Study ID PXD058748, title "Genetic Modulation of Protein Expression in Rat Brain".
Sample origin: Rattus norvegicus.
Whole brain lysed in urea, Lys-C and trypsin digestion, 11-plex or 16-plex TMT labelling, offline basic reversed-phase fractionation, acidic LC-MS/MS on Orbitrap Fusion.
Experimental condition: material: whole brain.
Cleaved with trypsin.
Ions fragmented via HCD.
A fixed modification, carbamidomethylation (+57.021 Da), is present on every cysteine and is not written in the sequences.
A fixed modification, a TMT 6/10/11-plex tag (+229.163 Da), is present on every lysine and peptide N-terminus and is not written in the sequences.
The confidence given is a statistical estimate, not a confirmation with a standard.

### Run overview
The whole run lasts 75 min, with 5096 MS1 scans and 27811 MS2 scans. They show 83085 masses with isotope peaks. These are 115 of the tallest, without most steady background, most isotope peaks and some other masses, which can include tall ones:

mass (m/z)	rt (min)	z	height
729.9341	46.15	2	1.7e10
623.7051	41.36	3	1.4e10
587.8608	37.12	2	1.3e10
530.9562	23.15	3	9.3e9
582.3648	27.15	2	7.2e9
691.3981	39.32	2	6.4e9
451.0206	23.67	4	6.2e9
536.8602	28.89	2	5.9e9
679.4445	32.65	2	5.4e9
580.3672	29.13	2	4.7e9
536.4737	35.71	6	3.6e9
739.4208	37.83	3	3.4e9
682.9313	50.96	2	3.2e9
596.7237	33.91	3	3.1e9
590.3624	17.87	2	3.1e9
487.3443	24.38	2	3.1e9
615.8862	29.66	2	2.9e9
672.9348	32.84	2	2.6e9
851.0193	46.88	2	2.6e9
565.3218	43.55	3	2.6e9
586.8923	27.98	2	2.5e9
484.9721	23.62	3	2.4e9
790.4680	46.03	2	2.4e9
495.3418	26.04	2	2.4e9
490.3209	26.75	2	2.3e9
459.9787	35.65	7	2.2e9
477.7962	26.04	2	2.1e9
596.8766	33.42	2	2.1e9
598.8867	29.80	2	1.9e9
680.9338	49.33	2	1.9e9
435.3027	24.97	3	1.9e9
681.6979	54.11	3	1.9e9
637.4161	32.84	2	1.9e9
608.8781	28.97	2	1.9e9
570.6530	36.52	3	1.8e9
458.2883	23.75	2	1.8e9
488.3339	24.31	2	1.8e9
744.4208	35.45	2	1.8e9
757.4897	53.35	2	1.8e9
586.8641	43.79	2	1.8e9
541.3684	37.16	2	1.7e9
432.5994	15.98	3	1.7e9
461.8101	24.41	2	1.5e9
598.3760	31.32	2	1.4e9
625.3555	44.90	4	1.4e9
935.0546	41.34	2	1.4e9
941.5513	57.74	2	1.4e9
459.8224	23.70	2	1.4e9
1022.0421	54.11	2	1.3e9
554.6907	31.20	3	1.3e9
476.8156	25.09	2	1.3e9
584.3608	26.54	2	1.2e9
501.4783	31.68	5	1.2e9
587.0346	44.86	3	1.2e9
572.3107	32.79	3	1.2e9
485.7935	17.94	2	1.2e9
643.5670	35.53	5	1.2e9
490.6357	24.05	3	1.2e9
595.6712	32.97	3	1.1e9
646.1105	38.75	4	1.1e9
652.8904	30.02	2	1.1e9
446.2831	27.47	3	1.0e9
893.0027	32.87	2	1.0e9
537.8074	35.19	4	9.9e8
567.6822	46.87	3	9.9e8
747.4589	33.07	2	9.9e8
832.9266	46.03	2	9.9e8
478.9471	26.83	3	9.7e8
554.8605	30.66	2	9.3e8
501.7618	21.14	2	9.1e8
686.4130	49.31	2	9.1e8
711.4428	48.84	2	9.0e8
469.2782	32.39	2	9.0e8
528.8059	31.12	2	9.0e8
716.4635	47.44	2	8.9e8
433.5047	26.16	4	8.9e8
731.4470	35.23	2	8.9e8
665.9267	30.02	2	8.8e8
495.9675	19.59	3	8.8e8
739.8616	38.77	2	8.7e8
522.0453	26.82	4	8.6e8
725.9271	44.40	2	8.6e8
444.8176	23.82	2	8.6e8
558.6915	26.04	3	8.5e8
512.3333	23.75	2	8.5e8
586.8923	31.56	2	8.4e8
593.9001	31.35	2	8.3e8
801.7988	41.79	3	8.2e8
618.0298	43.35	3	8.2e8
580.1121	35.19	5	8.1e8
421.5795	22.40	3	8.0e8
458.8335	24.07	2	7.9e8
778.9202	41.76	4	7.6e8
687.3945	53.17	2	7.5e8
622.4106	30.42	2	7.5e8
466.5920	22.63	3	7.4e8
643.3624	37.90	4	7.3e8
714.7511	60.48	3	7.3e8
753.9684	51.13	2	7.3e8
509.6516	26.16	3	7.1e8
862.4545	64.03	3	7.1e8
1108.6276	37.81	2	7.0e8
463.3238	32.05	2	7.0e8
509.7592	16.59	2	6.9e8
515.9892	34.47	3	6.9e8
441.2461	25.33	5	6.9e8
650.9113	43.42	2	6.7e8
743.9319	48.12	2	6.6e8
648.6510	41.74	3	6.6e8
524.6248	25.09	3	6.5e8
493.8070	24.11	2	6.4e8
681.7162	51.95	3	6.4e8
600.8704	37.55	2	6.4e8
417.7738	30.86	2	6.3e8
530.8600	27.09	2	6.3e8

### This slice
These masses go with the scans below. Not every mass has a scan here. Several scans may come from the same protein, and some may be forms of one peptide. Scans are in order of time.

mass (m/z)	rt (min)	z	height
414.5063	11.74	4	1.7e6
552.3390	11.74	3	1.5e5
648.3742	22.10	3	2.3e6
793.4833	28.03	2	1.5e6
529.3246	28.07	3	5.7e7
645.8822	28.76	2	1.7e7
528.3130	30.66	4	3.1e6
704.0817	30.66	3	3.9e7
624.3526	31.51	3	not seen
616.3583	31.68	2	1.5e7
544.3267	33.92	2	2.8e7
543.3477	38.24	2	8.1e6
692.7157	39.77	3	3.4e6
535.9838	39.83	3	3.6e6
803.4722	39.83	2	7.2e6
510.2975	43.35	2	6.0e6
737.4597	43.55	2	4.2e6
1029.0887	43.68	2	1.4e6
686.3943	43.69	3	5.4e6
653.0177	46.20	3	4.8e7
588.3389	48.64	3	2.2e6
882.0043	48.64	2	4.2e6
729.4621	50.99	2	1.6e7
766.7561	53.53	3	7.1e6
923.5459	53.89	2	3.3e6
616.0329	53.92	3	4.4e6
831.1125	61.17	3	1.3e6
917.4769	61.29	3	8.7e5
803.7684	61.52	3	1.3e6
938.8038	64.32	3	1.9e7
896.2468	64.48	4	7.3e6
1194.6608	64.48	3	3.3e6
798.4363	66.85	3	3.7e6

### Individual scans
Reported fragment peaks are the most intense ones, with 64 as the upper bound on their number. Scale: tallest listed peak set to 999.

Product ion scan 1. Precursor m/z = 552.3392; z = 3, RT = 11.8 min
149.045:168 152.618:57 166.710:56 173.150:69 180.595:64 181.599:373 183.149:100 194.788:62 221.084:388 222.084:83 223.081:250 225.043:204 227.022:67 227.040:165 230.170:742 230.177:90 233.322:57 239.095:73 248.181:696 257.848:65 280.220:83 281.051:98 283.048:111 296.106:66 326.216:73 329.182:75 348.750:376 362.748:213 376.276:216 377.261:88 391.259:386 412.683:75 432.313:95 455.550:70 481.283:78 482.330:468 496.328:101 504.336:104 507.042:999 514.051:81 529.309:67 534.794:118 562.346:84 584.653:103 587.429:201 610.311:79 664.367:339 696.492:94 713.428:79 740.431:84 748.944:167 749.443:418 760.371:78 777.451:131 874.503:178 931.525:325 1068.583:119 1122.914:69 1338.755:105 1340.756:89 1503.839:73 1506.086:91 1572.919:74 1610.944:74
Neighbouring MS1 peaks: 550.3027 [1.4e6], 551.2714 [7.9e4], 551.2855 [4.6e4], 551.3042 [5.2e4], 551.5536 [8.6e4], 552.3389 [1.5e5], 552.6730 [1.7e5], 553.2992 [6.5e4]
Possible identities:
* KHGPICQK: confident
Fragment ions: tag ion 230.170 | b2^2 362.748 | y1 376.276 | b3^2 391.259 | b5^2 496.328 | y2 504.336 | y7^2 534.794 | b1 587.429 | y3 664.367 | a2 696.492 | y4 777.451 | y5 874.503 | y6 931.525 | y7 1068.583

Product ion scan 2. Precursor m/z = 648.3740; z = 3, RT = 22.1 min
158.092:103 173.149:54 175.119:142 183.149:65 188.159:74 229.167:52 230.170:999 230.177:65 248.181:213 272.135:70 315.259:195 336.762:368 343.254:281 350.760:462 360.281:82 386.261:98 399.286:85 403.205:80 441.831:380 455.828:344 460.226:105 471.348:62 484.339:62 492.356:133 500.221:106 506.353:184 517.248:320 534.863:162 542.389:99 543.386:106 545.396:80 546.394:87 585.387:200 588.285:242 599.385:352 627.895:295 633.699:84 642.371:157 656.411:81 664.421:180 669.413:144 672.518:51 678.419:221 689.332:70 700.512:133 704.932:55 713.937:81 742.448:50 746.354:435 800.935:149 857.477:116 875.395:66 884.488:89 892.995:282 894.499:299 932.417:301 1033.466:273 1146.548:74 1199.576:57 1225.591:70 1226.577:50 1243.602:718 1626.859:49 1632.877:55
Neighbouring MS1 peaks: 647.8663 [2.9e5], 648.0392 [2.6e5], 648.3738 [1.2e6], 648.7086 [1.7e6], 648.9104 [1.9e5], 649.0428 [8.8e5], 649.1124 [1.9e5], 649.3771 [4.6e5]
Possible identities:
* LKPLTGEGTAGGGGGGR: confident
Fragment ions: y1-NH3 158.092 | y1 175.119 | tag ion 230.170 | y3-NH3 272.135 | a1 315.259 | b1 343.254 | b2^2 350.760 | b3^2 399.286 | y5 403.205 | b4^2 455.828 | y6 460.226 | y7-NH3 500.221 | b5^2 506.353 | y7 517.248 | b6^2 534.863 | y8 588.285 | b7^2 599.385 | b8^2 627.895 | precursor-H2O^3 642.371 | b9-H2O^2 669.413 | a2 672.518 | b9^2 678.419 | y9 689.332 | b2 700.512 | b10-H2O^2 704.932 | b10^2 713.937 | b11^2 742.448 | y10 746.354 | y16^2 800.935 | y11 875.395 | y12 932.417 | y13 1033.466 | y14 1146.548 | y15-H2O 1225.591 | y15-NH3 1226.577 | y15 1243.602

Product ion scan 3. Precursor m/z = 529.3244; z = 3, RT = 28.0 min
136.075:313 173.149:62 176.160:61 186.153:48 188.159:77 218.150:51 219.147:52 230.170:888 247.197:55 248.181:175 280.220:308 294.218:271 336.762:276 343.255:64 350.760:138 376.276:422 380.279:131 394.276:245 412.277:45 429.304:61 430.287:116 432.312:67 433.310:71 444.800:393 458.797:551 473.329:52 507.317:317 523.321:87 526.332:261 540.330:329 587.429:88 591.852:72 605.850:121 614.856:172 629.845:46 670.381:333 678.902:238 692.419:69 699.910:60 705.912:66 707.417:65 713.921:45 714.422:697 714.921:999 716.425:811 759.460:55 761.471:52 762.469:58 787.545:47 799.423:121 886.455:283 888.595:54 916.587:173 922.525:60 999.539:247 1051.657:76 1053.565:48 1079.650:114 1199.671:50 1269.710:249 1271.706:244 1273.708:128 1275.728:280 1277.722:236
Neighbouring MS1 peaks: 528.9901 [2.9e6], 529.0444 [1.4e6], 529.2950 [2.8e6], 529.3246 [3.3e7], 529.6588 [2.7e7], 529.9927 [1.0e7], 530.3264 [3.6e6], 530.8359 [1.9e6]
Possible identities:
* KLSEYMK: confident
Fragment ions: Y immonium 136.075 | tag ion 230.170 | b1^2 294.218 | b2^2 350.760 | y1 376.276 | b3^2 394.276 | b4^2 458.797 | y2 507.317 | precursor-H2O^3 523.321 | b5^2 540.330 | b1 587.429 | b6^2 605.850 | y3 670.381 | b3 787.545 | y4 799.423 | y5 886.455 | a4 888.595 | b4 916.587 | y6 999.539 | a5 1051.657 | b5 1079.650

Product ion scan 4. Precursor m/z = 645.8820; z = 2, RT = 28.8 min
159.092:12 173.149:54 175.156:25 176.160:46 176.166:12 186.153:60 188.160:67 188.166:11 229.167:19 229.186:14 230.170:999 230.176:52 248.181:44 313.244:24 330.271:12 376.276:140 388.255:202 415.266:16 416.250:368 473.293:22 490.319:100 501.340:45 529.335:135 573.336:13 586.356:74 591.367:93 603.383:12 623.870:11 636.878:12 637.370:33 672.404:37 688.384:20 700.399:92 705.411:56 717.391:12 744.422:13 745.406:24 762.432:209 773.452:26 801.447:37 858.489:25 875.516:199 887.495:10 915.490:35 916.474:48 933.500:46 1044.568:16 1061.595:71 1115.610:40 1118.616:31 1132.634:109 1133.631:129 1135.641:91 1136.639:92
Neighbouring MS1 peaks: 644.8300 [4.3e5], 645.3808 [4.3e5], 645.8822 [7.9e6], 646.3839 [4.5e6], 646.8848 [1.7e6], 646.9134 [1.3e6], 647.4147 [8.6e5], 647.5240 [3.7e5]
Possible identities:
* WLGNTNK: confident
Fragment ions: W immonium 159.092 | tag ion 230.170 | y1 376.276 | a1 388.255 | b1 416.250 | y2-NH3 473.293 | y2 490.319 | a2 501.340 | b2 529.335 | b3 586.356 | y3 591.367 | precursor-H2O^2 636.878 | precursor-NH3^2 637.370 | a4 672.404 | y4-NH3 688.384 | b4 700.399 | y4 705.411 | y5-H2O 744.422 | y5-NH3 745.406 | y5 762.432 | a5 773.452 | b5 801.447 | y6-NH3 858.489 | y6 875.516 | a6 887.495 | b6 915.490

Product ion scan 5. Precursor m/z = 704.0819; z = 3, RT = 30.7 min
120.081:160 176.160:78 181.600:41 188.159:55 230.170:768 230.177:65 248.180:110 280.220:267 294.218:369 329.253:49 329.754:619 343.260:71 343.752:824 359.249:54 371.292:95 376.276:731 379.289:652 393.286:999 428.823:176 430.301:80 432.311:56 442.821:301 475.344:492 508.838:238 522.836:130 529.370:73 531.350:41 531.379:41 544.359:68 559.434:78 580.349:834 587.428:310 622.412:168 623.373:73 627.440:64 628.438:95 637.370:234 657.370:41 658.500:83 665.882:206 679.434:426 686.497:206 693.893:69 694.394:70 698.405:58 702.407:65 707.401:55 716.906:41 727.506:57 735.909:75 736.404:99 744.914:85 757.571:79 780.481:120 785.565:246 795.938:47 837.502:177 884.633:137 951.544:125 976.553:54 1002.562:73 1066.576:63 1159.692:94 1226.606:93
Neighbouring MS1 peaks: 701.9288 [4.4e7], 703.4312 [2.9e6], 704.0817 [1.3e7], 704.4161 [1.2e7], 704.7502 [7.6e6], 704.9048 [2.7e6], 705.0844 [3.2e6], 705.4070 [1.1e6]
Possible identities:
* KVVVCDNGTGFVK: confident
Fragment ions: F immonium 120.081 | tag ion 230.170 | b1^2 294.218 | b2^2 343.752 | y1-NH3 359.249 | y1 376.276 | b3^2 393.286 | b4^2 442.821 | y2 475.344 | b5^2 522.836 | a1 559.434 | b6^2 580.349 | b1 587.428 | y3 622.412 | b7^2 637.370 | b8-NH3^2 657.370 | a2 658.500 | b8^2 665.882 | y4 679.434 | b2 686.497 | precursor-NH3^3 698.405 | b9-H2O^2 707.401 | b10-H2O^2 735.909 | b10-NH3^2 736.404 | b10^2 744.914 | a3 757.571 | y5 780.481 | b3 785.565 | y6 837.502 | b4 884.633 | y7 951.544 | y8 1066.576 | b6 1159.692 | y9 1226.606

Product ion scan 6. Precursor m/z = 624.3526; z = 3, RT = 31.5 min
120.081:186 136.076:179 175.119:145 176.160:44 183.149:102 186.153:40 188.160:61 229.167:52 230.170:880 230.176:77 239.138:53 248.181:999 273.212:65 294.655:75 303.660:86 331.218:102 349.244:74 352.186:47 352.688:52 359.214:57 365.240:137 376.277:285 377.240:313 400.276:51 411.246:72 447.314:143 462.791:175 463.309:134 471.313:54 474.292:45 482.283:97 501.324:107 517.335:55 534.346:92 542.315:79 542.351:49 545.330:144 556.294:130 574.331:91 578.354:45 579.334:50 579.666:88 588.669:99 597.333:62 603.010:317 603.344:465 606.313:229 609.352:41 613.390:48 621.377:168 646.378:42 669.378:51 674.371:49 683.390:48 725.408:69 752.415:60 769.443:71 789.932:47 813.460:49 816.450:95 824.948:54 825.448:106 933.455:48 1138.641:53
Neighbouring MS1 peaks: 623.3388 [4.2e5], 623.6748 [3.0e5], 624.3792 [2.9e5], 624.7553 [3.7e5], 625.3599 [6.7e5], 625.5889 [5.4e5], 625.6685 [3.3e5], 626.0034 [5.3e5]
Possible identities:
* M(+15.99)TQPLIASYSASK: likely
Fragment ions: Y immonium 136.076 | tag ion 230.170 | y1 376.277 | y2 463.309 | y3 534.346 | b3-CH4SO 542.315 | b3 606.313 | y4 621.377 | b5 816.450

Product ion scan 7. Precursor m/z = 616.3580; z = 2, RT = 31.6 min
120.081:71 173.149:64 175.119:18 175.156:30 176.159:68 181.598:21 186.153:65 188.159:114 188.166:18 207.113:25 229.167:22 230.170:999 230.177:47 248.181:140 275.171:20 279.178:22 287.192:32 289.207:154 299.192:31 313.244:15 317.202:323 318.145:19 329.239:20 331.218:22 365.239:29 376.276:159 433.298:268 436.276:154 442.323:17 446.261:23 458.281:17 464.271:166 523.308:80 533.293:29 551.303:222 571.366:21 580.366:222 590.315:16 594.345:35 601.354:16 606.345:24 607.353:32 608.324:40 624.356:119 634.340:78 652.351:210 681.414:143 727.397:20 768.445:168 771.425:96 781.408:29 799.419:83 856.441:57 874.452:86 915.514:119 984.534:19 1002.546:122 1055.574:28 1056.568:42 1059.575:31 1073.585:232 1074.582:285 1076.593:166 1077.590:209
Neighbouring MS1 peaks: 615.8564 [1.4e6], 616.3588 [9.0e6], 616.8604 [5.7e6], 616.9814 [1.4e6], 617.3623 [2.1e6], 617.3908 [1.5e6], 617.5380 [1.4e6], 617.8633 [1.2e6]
Possible identities:
* SFSTFGK: confident
Fragment ions: F immonium 120.081 | tag ion 230.170 | a1 289.207 | b1 317.202 | y1 376.276 | y2 433.298 | a2 436.276 | b2-H2O 446.261 | b2 464.271 | a3 523.308 | b3-H2O 533.293 | b3 551.303 | y3 580.366 | precursor-H2O^2 607.353 | a4 624.356 | b4-H2O 634.340 | b4 652.351 | y4 681.414 | y5 768.445 | a5 771.425 | b5-H2O 781.408 | b5 799.419 | b6 856.441 | y6 915.514

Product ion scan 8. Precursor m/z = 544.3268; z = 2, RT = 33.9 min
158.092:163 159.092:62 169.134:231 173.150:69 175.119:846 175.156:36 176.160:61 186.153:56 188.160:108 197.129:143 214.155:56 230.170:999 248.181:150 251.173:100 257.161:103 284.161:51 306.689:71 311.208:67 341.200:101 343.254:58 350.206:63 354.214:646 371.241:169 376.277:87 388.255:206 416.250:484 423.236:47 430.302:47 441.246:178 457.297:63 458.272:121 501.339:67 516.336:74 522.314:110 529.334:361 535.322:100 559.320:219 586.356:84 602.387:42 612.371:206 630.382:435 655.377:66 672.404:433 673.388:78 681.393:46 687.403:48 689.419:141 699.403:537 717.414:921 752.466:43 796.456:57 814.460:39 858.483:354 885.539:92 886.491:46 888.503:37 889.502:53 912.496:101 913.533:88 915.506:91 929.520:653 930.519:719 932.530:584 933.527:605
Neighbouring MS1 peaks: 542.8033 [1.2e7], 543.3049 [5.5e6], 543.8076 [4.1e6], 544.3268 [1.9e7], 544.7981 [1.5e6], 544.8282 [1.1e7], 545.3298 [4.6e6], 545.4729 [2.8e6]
Possible identities:
* WLTSPVR: confident
Fragment ions: y1-NH3 158.092 | W immonium 159.092 | int PV-CO 169.134 | y1 175.119 | int PV 197.129 | tag ion 230.170 | y2-NH3 257.161 | int SPV 284.161 | y3-NH3 354.214 | y3 371.241 | a1 388.255 | b1 416.250 | y4-NH3 441.246 | y4 458.272 | a2 501.339 | b2 529.334 | precursor-H2O^2 535.322 | y5 559.320 | a3 602.387 | b3-H2O 612.371 | b3 630.382 | y6-NH3 655.377 | y6 672.404 | a4 689.419 | b4-H2O 699.403 | b4 717.414 | b5-H2O 796.456 | b5 814.460 | a6 885.539 | b6 913.533

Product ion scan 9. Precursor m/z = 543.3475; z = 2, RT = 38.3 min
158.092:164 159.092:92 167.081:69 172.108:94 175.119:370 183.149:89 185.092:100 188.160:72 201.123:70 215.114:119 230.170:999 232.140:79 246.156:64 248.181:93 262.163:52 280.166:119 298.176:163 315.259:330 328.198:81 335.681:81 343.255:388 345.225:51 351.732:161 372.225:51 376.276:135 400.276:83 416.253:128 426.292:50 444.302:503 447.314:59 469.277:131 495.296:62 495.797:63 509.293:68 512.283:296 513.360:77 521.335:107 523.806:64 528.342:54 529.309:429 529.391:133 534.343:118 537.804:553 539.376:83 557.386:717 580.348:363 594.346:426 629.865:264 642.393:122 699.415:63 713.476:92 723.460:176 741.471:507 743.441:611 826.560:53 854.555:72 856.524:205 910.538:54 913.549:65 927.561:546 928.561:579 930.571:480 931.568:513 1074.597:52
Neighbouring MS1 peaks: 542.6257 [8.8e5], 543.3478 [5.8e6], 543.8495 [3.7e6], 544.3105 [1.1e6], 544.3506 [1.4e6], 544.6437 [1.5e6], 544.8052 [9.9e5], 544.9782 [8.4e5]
Possible identities:
* ITLPSIGR: confident
Fragment ions: y1-NH3 158.092 | int PS-H2O 167.081 | y1 175.119 | int PS 185.092 | int SI 201.123 | y2-NH3 215.114 | tag ion 230.170 | y2 232.140 | int LPS-H2O 280.166 | int LPS 298.176 | a1 315.259 | y3-NH3 328.198 | b1 343.255 | y3 345.225 | y7^2 372.225 | b2-H2O 426.292 | b2 444.302 | y5-NH3 512.283 | y5 529.309 | a3 529.391 | precursor-H2O^2 534.343 | b3-H2O 539.376 | b3 557.386 | y6 642.393 | a5 713.476 | b5-H2O 723.460 | b5 741.471 | y7 743.441 | a6 826.560 | b6 854.555

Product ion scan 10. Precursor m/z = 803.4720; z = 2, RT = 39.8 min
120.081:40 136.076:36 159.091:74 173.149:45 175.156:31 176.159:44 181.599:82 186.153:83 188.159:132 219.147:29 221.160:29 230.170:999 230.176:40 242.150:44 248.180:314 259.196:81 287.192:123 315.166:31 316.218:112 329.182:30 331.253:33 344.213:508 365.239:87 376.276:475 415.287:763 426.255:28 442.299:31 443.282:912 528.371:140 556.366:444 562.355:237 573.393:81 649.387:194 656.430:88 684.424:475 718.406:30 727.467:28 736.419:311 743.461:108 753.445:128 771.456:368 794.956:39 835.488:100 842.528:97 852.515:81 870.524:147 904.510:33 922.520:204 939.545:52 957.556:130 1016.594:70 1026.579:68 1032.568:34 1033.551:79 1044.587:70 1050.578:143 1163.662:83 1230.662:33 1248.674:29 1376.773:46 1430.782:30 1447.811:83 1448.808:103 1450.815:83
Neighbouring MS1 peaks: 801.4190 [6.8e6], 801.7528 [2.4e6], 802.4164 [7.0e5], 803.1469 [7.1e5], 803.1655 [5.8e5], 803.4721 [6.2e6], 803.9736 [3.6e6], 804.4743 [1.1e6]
Possible identities:
* GGVIQSVSSWK: confident
Fragment ions: W immonium 159.091 | tag ion 230.170 | int IQ 242.150 | a1 259.196 | b1 287.192 | int QSV 315.166 | a2 316.218 | int IQS 329.182 | b2 344.213 | y1 376.276 | a3 415.287 | b3 443.282 | a4 528.371 | b4 556.366 | y2 562.355 | y3 649.387 | a5 656.430 | b5 684.424 | y4-H2O 718.406 | y4 736.419 | a6 743.461 | b6-H2O 753.445 | b6 771.456 | precursor-NH3^2 794.956 | y5 835.488 | a7 842.528 | b7-H2O 852.515 | b7 870.524 | y6-H2O 904.510 | y6 922.520 | b8-H2O 939.545 | b8 957.556 | a9 1016.594 | b9-H2O 1026.579 | y7-H2O 1032.568 | y7-NH3 1033.551 | b9 1044.587 | y7 1050.578 | y8 1163.662 | b10 1230.662

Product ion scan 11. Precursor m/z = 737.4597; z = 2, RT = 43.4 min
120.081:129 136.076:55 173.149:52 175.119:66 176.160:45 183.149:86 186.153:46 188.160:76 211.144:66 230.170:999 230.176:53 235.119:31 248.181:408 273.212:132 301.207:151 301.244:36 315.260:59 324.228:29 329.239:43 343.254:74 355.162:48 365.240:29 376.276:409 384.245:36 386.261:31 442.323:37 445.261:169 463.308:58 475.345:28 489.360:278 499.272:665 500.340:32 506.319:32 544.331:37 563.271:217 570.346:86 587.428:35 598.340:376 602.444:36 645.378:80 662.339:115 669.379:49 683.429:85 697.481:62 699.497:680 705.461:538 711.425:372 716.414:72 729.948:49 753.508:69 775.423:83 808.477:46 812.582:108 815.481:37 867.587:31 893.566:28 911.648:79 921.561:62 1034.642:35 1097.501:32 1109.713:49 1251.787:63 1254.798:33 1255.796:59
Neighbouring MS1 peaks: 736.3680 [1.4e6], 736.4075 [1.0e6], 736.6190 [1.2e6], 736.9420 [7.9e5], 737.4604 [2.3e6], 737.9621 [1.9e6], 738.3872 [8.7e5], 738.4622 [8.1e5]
Possible identities:
* AM(+15.99)DVLPILK: confident
Fragment ions: tag ion 230.170 | a1 273.212 | b1 301.207 | int LPI 324.228 | y1 376.276 | b2-CH4SO 384.245 | y2 489.360 | b3-CH4SO 499.272 | b3 563.271 | b4-CH4SO 598.340 | y3 602.444 | b4 662.339 | y4 699.497 | precursor-CH4SO^2 705.461 | b5-CH4SO 711.425 | b5 775.423 | b6-CH4SO 808.477 | y5 812.582 | y6 911.648 | b7-CH4SO 921.561 | b8-CH4SO 1034.642 | y8-CH4SO 1109.713

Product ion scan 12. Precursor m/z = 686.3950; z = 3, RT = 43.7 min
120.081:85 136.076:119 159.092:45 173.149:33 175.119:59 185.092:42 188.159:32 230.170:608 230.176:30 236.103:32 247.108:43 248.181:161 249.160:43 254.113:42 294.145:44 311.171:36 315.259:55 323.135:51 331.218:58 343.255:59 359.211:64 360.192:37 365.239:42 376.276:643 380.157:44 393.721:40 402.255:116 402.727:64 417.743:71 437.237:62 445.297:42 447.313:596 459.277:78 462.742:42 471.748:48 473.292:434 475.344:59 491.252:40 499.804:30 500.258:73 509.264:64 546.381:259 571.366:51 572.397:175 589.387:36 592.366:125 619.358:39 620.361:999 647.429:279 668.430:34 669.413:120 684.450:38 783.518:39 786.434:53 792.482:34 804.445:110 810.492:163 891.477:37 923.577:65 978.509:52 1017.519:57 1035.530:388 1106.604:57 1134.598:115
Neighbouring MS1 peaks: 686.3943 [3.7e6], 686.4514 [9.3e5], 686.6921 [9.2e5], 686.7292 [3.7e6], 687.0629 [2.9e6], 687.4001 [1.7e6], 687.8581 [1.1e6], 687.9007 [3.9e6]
Possible identities:
* TAAFPSSSGVLYTVAK: confident
Fragment ions: F immonium 120.081 | Y immonium 136.076 | int PS 185.092 | tag ion 230.170 | b1 331.218 | y1 376.276 | b2 402.255 | a3 445.297 | y2 447.313 | b3 473.292 | y3 546.381 | a4 592.366 | b4 620.361 | y4 647.429 | b6-H2O 786.434 | y5-H2O 792.482 | b6 804.445 | y5 810.492 | b7 891.477 | y6 923.577 | b8 978.509 | b9-H2O 1017.519 | b9 1035.530 | a10 1106.604 | b10 1134.598

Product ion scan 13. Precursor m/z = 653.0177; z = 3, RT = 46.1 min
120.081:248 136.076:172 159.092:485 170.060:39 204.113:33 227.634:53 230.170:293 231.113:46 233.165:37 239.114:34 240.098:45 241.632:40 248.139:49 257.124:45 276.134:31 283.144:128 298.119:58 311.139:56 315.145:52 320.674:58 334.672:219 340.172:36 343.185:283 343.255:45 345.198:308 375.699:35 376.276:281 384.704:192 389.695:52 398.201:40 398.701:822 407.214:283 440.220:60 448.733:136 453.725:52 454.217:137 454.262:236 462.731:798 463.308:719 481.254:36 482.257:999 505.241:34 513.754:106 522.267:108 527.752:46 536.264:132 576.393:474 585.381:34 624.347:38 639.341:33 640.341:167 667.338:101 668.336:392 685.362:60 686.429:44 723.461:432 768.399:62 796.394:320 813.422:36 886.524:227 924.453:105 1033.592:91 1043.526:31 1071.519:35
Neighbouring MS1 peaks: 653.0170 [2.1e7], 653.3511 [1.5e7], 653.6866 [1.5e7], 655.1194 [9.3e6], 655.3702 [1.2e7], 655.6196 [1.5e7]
Possible identities:
* DHWQQFYFLSK: confident
Fragment ions: F immonium 120.081 | Y immonium 136.076 | W immonium 159.092 | tag ion 230.170 | b2^2 241.632 | int QF-CO 248.139 | int QQ 257.124 | int QF 276.134 | int FY-CO 283.144 | int FY 311.139 | int WQ 315.145 | b3^2 334.672 | b1 345.198 | y1 376.276 | b4-H2O^2 389.695 | b4^2 398.701 | b5-H2O^2 453.725 | b5-NH3^2 454.217 | a2 454.262 | b5^2 462.731 | y2 463.308 | b2 482.257 | b6-NH3^2 527.752 | b6^2 536.264 | y3 576.393 | a3 640.341 | b3 668.336 | y4 723.461 | a4 768.399 | b4 796.394 | y5 886.524 | b5 924.453 | y6 1033.592 | a6 1043.526 | b6 1071.519

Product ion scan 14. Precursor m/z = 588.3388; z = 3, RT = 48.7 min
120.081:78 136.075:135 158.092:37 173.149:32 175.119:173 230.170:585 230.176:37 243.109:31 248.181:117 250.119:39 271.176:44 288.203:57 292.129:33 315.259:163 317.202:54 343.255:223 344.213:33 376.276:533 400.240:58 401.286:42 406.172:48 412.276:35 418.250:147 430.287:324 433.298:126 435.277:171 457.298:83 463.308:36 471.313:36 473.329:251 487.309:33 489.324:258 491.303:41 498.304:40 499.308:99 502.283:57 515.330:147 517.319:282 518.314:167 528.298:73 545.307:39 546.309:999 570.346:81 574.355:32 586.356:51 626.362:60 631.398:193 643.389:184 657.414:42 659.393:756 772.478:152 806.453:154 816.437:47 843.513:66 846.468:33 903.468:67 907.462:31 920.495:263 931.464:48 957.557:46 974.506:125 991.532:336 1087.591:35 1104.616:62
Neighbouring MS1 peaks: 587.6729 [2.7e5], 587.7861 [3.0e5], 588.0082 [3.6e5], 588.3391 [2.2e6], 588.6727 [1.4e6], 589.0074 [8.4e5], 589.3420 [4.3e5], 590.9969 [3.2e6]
Possible identities:
* STQLLANYQNLLR: confident
Fragment ions: Y immonium 136.075 | y1-NH3 158.092 | y1 175.119 | tag ion 230.170 | int QN 243.109 | y2-NH3 271.176 | y2 288.203 | int YQ 292.129 | b1 317.202 | b2-H2O 400.240 | y3 401.286 | int NYQ 406.172 | b2 418.250 | y4-NH3 498.304 | y4 515.330 | a3 518.314 | b3-H2O 528.298 | b3 546.309 | y5-NH3 626.362 | a4 631.398 | y5 643.389 | b4 659.393 | b5 772.478 | y6 806.453 | b6 843.513 | y7-NH3 903.468 | y7 920.495 | b7 957.557 | y8-NH3 974.506 | y8 991.532 | y9-NH3 1087.591 | y9 1104.616

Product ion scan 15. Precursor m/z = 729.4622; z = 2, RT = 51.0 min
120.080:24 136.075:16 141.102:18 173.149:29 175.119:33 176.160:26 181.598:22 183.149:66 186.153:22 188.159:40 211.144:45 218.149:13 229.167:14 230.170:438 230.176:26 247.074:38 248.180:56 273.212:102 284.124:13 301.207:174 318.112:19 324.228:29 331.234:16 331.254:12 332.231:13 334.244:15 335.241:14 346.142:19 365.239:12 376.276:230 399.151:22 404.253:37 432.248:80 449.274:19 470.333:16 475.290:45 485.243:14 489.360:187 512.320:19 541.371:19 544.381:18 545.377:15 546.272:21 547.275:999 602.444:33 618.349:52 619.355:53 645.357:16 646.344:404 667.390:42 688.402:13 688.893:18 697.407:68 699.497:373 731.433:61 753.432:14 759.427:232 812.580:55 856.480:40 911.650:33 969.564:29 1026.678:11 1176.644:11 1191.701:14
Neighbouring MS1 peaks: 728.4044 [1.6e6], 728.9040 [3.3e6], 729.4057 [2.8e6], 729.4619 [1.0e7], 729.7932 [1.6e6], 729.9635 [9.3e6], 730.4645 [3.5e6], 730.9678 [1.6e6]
Compared with scan 11, the neutral mass is about 15.99 Da lighter. The peaks in common include scan 11's b1, y1, y2, y3, y4, y5 and y6. Moved by the same mass: that scan's b3 to 547.275, b4 to 646.344, b5 to 759.427.
Possible identities:
* AMDVLPILK: confident
Fragment ions: int LP-CO 183.149 | int LP 211.144 | tag ion 230.170 | int MD 247.074 | a1 273.212 | b1 301.207 | int LPI 324.228 | int MDV 346.142 | y1 376.276 | a2 404.253 | b2 432.248 | y2 489.360 | b3 547.275 | y3 602.444 | a4 618.349 | b4 646.344 | y4 699.497 | a5 731.433 | b5 759.427 | y5 812.580 | b6 856.480 | y6 911.650 | b7 969.564 | y7 1026.678

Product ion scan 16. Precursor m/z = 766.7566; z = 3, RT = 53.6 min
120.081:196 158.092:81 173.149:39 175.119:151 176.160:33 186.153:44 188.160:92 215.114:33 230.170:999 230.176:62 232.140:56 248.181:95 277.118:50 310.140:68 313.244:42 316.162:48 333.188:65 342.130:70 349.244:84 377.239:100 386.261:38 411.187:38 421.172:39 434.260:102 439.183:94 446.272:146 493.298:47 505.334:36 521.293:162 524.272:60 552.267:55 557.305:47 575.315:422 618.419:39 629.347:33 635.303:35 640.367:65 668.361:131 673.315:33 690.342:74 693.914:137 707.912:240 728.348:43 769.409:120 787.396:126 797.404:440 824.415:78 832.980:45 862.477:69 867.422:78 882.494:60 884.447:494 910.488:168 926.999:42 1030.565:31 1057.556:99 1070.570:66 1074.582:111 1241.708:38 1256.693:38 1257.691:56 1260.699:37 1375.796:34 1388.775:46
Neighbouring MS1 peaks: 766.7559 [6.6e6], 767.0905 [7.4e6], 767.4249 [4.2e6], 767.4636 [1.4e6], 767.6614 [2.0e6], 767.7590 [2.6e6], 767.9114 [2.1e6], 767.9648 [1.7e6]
Possible identities:
* FGSFEIFKPPDELTGR: confident
Fragment ions: F immonium 120.081 | y1-NH3 158.092 | y1 175.119 | y2-NH3 215.114 | tag ion 230.170 | y2 232.140 | int FE 277.118 | int PPD 310.140 | y3-NH3 316.162 | y3 333.188 | int PDE 342.130 | a1 349.244 | b1 377.239 | int GSFE 421.172 | b2 434.260 | int PPDE 439.183 | y4 446.272 | a3 493.298 | int FK 505.334 | b3 521.293 | int PPDEL 552.267 | y5-H2O 557.305 | y5 575.315 | int IFK 618.419 | a4 640.367 | b4 668.361 | y6-NH3 673.315 | y6 690.342 | b8^2 707.912 | a5 769.409 | y7 787.396 | b5 797.404 | b11^2 862.477 | y8-NH3 867.422 | a6 882.494 | y8 884.447 | b6 910.488 | b12^2 926.999 | b7 1057.556 | y9 1241.708 | y10 1388.775

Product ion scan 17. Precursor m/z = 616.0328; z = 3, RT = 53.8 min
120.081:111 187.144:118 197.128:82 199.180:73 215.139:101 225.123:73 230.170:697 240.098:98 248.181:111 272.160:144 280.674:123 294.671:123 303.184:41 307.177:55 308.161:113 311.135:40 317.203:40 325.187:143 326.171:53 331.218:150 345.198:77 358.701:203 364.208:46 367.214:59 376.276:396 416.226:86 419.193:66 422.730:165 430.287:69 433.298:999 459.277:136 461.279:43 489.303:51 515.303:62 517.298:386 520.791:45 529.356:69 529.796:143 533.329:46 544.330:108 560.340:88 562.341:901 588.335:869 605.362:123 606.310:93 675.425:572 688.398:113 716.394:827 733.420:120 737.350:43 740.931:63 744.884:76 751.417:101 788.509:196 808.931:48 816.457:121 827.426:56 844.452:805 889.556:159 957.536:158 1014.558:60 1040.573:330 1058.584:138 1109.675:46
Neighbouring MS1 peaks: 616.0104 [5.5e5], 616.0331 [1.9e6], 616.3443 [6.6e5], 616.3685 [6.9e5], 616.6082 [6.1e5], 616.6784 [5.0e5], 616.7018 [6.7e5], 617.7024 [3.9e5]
Possible identities:
* TWAQQLTLLEGK: confident
Fragment ions: int LT-CO 187.144 | int LT-H2O 197.128 | int LT 215.139 | tag ion 230.170 | b1 331.218 | y1 376.276 | y2 433.298 | a2 489.303 | b2 517.298 | y3-H2O 544.330 | a3 560.340 | y3 562.341 | b3 588.335 | y4 675.425 | a4 688.398 | b4 716.394 | y5 788.509 | a5 816.457 | b5-NH3 827.426 | b5 844.452 | y6 889.556 | b6 957.536 | b7-H2O 1040.573 | b7 1058.584

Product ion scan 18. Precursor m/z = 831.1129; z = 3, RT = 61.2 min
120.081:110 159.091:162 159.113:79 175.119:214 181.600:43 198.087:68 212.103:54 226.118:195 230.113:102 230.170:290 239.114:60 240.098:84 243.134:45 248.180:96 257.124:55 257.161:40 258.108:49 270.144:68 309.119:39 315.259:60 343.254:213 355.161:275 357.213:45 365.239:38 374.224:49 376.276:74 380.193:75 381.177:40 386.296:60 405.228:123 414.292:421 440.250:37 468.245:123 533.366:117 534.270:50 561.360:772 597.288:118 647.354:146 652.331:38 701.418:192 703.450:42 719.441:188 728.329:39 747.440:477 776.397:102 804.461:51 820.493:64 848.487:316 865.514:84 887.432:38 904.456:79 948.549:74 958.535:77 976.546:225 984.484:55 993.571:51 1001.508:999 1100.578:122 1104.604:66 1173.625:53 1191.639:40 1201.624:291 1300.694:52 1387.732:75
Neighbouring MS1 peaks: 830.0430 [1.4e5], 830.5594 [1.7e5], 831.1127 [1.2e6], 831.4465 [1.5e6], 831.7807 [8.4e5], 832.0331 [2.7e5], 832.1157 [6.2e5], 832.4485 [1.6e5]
Possible identities:
* LAFWTQQSVTVPQELEMVR: confident
Fragment ions: F immonium 120.081 | W immonium 159.091 | y1 175.119 | int TQ-H2O 212.103 | int PQ 226.118 | int TQ 230.113 | tag ion 230.170 | int QE-H2O 240.098 | int EL 243.134 | int QQ 257.124 | y2-NH3 257.161 | int QE 258.108 | a1 315.259 | b1 343.254 | int PQE 355.161 | y6-NH3^2 380.193 | a2 386.296 | y3 405.228 | b2 414.292 | int PQEL 468.245 | a3 533.366 | y4 534.270 | b3 561.360 | int PQELE 597.288 | y5 647.354 | a4 719.441 | int PQELEM 728.329 | b4 747.440 | y6 776.397 | a5 820.493 | b5 848.487 | y7-NH3 887.432 | y7 904.456 | a6 948.549 | b6-H2O 958.535 | b6 976.546 | y8-NH3 984.484 | y8 1001.508 | y9 1100.578 | b7 1104.604 | b8-H2O 1173.625 | b8 1191.639 | y10 1201.624 | y11 1300.694 | y12 1387.732

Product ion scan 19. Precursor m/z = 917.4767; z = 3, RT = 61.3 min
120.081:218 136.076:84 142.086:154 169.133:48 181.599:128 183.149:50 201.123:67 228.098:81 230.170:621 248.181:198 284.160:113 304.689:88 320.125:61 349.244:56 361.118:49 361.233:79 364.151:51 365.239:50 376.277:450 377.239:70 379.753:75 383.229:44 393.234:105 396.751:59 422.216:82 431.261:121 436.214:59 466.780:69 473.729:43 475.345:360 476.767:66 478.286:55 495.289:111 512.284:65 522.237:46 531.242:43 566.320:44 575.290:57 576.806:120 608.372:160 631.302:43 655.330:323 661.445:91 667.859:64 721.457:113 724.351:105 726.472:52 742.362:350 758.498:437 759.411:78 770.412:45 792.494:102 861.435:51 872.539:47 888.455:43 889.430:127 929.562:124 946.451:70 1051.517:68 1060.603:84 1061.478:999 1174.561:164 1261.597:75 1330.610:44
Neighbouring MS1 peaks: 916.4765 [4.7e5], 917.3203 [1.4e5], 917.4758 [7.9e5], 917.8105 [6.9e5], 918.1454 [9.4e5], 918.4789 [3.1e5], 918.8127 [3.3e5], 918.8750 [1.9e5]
Possible identities:
* HGAILACAEVTYALYELAAQSNR: confident
Fragment ions: Y immonium 136.076 | tag ion 230.170 | b4^2 304.689 | b5^2 361.233 | b6^2 396.751 | y8-NH3^2 436.214 | b7^2 476.767 | b3 495.289 | b8^2 512.284 | y5 575.290 | b9^2 576.806 | b4 608.372 | b11-H2O^2 667.859 | b5 721.457 | y7 759.411 | b6 792.494 | y8 888.455 | y9 1051.517

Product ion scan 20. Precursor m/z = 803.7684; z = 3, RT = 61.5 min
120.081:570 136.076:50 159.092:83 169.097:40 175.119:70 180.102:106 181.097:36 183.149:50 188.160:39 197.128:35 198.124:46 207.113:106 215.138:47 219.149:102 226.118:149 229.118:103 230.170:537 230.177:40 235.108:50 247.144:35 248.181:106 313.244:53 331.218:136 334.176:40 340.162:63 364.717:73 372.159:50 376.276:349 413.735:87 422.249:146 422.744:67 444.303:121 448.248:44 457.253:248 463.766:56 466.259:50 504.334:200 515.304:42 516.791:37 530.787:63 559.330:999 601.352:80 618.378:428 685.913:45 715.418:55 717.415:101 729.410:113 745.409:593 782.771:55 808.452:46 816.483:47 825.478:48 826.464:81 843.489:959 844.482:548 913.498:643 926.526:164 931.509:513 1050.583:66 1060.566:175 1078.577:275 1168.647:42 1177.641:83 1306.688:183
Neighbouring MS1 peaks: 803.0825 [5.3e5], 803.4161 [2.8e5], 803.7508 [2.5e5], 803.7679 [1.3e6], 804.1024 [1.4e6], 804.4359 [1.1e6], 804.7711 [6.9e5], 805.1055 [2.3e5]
Possible identities:
* TIDWVSFVEIM(+15.99)PQNQK: confident
Fragment ions: F immonium 120.081 | W immonium 159.092 | int PQ-CO 198.124 | int SF-CO 207.113 | int FV-CO 219.149 | int PQ 226.118 | int ID 229.118 | tag ion 230.170 | int SF 235.108 | int FV 247.144 | b1 331.218 | int VSF 334.176 | int PQN 340.162 | y1 376.276 | y5-NH3^2 413.735 | y5^2 422.249 | b2 444.303 | y2 504.334 | b3 559.330 | y3-NH3 601.352 | y3 618.378 | a4 717.415 | y4-NH3 729.410 | b4 745.409 | a5 816.483 | b5-H2O 826.464 | y5 843.489 | b5 844.482 | b6-H2O 913.498 | y6-CH4SO 926.526 | b6 931.509 | a7 1050.583 | b7-H2O 1060.566 | b7 1078.577 | y8-CH4SO 1168.647 | b8 1177.641 | b9 1306.688

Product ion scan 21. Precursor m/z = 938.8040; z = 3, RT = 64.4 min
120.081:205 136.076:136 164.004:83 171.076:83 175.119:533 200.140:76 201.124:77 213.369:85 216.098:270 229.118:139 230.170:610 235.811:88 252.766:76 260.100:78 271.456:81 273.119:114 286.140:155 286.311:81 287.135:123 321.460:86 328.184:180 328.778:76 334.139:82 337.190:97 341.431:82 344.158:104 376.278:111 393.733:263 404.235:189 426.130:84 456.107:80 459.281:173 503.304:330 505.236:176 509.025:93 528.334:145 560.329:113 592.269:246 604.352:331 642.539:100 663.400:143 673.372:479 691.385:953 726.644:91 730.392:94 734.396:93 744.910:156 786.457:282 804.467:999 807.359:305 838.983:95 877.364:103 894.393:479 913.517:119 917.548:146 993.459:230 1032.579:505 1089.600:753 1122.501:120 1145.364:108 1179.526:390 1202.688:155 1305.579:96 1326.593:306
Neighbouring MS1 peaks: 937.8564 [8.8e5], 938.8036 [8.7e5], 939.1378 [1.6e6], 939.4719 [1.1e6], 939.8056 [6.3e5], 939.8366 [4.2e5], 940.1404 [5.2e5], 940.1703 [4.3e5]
Possible identities:
* SSVTSLLDGLSQAFGEVSSQSGGTDR: confident
Fragment ions: F immonium 120.081 | y1 175.119 | int VT 201.124 | y4-NH3^2 216.098 | int LD 229.118 | tag ion 230.170 | y2-NH3 273.119 | int LDG 286.140 | int SQA 287.135 | int FGE 334.139 | b2 404.235 | b3 503.304 | y5 505.236 | y6 592.269 | b4 604.352 | b5-H2O 673.372 | b5 691.385 | b6-H2O 786.457 | b6 804.467 | y8 807.359 | y9-NH3 877.364 | y9 894.393 | b7 917.548 | y10 993.459 | b8 1032.579 | b9 1089.600 | y11 1122.501 | y12 1179.526 | b10 1202.688 | y13 1326.593

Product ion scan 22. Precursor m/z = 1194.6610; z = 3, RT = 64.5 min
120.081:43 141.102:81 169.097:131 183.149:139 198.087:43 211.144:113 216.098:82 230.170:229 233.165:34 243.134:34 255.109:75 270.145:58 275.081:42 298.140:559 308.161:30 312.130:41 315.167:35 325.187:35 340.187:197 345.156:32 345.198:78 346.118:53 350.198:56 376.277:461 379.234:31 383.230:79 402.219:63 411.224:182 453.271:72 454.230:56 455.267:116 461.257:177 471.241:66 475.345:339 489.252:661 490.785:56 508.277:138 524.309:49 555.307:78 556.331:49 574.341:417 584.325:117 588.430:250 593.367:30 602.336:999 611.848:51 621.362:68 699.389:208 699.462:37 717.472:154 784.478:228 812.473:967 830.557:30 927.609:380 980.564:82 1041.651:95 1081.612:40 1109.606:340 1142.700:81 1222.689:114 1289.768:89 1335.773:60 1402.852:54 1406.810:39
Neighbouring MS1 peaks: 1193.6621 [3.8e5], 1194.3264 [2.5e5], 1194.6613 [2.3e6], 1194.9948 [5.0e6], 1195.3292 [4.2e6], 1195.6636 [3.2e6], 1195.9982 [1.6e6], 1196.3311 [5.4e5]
Possible identities:
* DGSIPLPAEILAGGCAGGSQVIFTNPLEIVK: confident
Fragment ions: F immonium 120.081 | int PA-CO 141.102 | int PA 169.097 | int IP-CO 183.149 | int SQ-H2O 198.087 | int IP 211.144 | int SQ 216.098 | tag ion 230.170 | int EI 243.134 | int GGC 275.081 | int PAE 298.140 | int SQV 315.167 | int NPL 325.187 | int PLE 340.187 | b1 345.198 | int AGGC 346.118 | y1 376.277 | int PLPA 379.234 | b2 402.219 | int LPAE 411.224 | int PLEI 453.271 | int NPLE 454.230 | a3 461.257 | b3-H2O 471.241 | y2 475.345 | b3 489.252 | int PLPAE 508.277 | int PAEIL 524.309 | a4 574.341 | b4-H2O 584.325 | y3 588.430 | b4 602.336 | int PLPAEI 621.362 | b5 699.389 | y4-H2O 699.462 | y4 717.472 | a6 784.478 | b6 812.473 | y5 830.557 | y6 927.609 | b8 980.564 | y7 1041.651 | a9 1081.612 | b9 1109.606 | y8 1142.700 | b10 1222.689 | y9 1289.768 | b11 1335.773 | y10 1402.852 | b12 1406.810

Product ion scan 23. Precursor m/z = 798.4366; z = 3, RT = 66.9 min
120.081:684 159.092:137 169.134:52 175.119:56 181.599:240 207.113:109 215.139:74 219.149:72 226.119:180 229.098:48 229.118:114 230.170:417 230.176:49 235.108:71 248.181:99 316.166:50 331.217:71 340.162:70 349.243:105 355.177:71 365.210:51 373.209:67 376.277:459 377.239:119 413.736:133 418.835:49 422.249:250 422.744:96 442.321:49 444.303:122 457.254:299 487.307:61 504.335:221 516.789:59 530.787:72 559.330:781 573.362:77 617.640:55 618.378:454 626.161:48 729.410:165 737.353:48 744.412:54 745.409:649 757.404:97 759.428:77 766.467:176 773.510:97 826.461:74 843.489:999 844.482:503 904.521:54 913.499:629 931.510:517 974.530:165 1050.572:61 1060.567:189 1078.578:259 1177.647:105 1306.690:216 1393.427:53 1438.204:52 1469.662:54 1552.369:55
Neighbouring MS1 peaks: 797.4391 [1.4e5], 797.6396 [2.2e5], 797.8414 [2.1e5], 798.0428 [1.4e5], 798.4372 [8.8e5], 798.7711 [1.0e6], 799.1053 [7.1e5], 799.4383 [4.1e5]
Relative to scan 20, this peptide measures about 16.00 Da lighter. Recurring here: scan 20's b7, b8, b9, y1, y2, y3, y5 and y5^2.
Possible identities:
* TIDWVSFVEIMPQNQK: confident
Fragment ions: F immonium 120.081 | W immonium 159.092 | int SF-CO 207.113 | int PQ 226.119 | int ID 229.118 | tag ion 230.170 | int SF 235.108 | b1 331.217 | int PQN 340.162 | y4-NH3^2 365.210 | y1 376.277 | y5-NH3^2 413.736 | y5^2 422.249 | b2 444.303 | y2-NH3 487.307 | y2 504.335 | b3 559.330 | y3 618.378 | y4-NH3 729.410 | b4 745.409 | b5-H2O 826.461 | y5 843.489 | b5 844.482 | b6-H2O 913.499 | b6 931.510 | y6 974.530 | b7-H2O 1060.567 | b7 1078.578 | b8 1177.647 | b9 1306.690

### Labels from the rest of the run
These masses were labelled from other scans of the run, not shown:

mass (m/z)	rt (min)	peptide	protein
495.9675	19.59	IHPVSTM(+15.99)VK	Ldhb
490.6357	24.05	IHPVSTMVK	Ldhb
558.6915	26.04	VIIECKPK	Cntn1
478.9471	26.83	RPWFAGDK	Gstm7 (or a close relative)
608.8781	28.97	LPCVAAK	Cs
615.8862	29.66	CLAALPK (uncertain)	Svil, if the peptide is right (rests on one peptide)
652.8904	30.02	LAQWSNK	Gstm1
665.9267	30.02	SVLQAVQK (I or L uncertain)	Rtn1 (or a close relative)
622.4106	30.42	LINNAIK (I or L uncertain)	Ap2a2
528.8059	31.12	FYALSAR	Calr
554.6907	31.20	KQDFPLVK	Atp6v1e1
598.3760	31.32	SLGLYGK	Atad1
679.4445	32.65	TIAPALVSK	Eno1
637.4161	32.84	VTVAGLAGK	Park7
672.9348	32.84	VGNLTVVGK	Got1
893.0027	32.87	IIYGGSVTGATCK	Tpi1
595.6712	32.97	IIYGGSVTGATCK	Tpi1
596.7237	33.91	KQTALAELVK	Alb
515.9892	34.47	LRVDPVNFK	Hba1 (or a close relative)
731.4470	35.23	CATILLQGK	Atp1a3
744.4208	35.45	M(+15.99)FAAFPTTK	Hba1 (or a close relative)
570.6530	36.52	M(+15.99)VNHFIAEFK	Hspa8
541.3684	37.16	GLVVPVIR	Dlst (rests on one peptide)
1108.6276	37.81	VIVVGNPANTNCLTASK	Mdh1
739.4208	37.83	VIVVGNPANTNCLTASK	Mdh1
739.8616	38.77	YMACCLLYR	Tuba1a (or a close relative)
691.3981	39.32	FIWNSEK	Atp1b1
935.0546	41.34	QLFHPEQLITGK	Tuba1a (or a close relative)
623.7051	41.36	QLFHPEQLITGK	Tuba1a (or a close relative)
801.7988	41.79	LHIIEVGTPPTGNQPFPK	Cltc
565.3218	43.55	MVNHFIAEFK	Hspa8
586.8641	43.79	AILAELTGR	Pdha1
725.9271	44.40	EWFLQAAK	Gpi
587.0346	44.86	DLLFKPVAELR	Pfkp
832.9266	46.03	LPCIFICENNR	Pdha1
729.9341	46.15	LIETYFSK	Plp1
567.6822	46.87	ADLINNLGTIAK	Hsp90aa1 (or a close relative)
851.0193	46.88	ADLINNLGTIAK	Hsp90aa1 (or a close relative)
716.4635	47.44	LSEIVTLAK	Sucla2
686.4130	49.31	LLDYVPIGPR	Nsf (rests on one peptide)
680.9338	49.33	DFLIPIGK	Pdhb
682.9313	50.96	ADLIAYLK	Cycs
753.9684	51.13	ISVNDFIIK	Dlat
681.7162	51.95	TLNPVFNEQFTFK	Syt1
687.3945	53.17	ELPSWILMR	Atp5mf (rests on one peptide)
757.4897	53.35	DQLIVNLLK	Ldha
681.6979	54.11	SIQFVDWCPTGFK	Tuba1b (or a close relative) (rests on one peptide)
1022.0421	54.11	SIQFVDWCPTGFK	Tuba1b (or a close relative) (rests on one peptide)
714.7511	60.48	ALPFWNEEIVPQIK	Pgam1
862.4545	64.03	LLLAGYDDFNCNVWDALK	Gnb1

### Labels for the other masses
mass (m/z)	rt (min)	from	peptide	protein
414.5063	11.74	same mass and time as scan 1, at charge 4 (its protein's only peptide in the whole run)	KHGPICQK	Zc2hc1a (rests on one peptide)
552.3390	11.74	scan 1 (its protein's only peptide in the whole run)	KHGPICQK	Zc2hc1a (rests on one peptide)
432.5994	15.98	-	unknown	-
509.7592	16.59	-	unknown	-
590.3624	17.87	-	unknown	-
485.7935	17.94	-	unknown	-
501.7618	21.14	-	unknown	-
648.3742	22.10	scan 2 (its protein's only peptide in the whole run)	LKPLTGEGTAGGGGGGR	Gdf11 (rests on one peptide)
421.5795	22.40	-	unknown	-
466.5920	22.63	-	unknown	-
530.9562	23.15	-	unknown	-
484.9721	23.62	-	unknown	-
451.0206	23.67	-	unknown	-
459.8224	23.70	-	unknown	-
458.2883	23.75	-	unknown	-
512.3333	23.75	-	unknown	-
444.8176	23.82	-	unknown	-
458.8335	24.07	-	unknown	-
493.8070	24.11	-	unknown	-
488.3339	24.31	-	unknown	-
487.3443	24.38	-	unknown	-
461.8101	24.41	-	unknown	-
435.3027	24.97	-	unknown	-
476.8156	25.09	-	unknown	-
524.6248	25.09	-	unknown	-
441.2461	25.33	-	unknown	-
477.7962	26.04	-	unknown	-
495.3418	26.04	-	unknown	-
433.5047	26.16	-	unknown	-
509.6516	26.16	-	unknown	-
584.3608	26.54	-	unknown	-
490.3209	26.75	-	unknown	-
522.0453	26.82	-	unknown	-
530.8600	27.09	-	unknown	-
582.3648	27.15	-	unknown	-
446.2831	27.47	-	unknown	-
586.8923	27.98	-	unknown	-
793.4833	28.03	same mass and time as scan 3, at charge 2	KLSEYMK	Rufy3
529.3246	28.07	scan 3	KLSEYMK	Rufy3
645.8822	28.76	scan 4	WLGNTNK	Syne1
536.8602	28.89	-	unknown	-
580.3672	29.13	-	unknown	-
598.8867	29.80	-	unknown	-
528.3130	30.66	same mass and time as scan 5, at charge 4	KVVVCDNGTGFVK	Actr2
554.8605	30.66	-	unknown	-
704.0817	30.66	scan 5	KVVVCDNGTGFVK	Actr2
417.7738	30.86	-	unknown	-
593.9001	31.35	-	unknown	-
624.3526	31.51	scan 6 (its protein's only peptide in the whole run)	M(+15.99)TQPLIASYSASK (uncertain)	Hsd11b1, if the peptide is right (rests on one peptide)
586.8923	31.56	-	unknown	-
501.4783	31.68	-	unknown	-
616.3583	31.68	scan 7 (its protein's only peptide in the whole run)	SFSTFGK	Pcdh10 (rests on one peptide)
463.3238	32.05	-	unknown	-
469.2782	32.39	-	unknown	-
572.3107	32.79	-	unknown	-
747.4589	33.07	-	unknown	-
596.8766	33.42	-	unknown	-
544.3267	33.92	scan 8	WLTSPVR	Trio (or a close relative)
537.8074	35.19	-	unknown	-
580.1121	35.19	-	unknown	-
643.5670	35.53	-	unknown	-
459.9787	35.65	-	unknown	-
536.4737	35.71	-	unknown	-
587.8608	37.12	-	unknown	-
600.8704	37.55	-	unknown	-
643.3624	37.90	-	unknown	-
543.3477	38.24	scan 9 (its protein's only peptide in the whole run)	ITLPSIGR	Sec23ip (rests on one peptide)
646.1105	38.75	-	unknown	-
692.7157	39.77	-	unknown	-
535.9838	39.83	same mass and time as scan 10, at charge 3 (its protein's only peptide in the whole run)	GGVIQSVSSWK	Ark2n (rests on one peptide)
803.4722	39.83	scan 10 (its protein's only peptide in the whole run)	GGVIQSVSSWK	Ark2n (rests on one peptide)
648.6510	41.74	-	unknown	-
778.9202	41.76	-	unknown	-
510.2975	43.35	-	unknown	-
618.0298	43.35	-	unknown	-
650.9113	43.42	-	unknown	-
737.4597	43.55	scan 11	AM(+15.99)DVLPILK	Trio
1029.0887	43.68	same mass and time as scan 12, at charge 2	TAAFPSSSGVLYTVAK	Syne1
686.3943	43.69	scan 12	TAAFPSSSGVLYTVAK	Syne1
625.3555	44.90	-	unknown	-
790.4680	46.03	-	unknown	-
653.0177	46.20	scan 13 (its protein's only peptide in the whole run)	DHWQQFYFLSK	Fbxo2 (rests on one peptide)
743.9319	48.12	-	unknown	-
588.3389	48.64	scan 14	STQLLANYQNLLR	Syne1
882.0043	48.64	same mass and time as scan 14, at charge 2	STQLLANYQNLLR	Syne1
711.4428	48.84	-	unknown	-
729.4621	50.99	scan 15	AMDVLPILK	Trio
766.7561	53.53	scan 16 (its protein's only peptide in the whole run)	FGSFEIFKPPDELTGR	Selenoo (rests on one peptide)
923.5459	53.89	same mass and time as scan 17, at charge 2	TWAQQLTLLEGK	Syne1
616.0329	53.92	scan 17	TWAQQLTLLEGK	Syne1
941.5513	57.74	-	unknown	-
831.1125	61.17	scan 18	LAFWTQQSVTVPQELEMVR	Syne1
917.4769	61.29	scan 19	HGAILACAEVTYALYELAAQSNR	Tbcd
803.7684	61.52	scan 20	TIDWVSFVEIM(+15.99)PQNQK	Atp5pd
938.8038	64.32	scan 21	SSVTSLLDGLSQAFGEVSSQSGGTDR	Syne1
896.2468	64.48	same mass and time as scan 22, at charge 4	DGSIPLPAEILAGGCAGGSQVIFTNPLEIVK	Slc25a12
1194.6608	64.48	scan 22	DGSIPLPAEILAGGCAGGSQVIFTNPLEIVK	Slc25a12
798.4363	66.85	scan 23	TIDWVSFVEIMPQNQK	Atp5pd

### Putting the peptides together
- Scans 4, 12, 14, 17, 18 and 21: 6 peptides of Spectrin repeat containing nuclear envelope protein 1 (Syne1, A0ABK0LEP2). These scans cover residues 2586-2598, 2966-2977, 6352-6377, 6779-6785, 6821-6839 and 8024-8039 of its 8820 residues.
- Scans 8, 11 and 15: 2 peptides of Triple functional domain protein (Trio, F1M0Z1). These scans cover residues 62-70 and 1776-1782 of its 3100 residues. 1 of the peptides could also come from a close relative.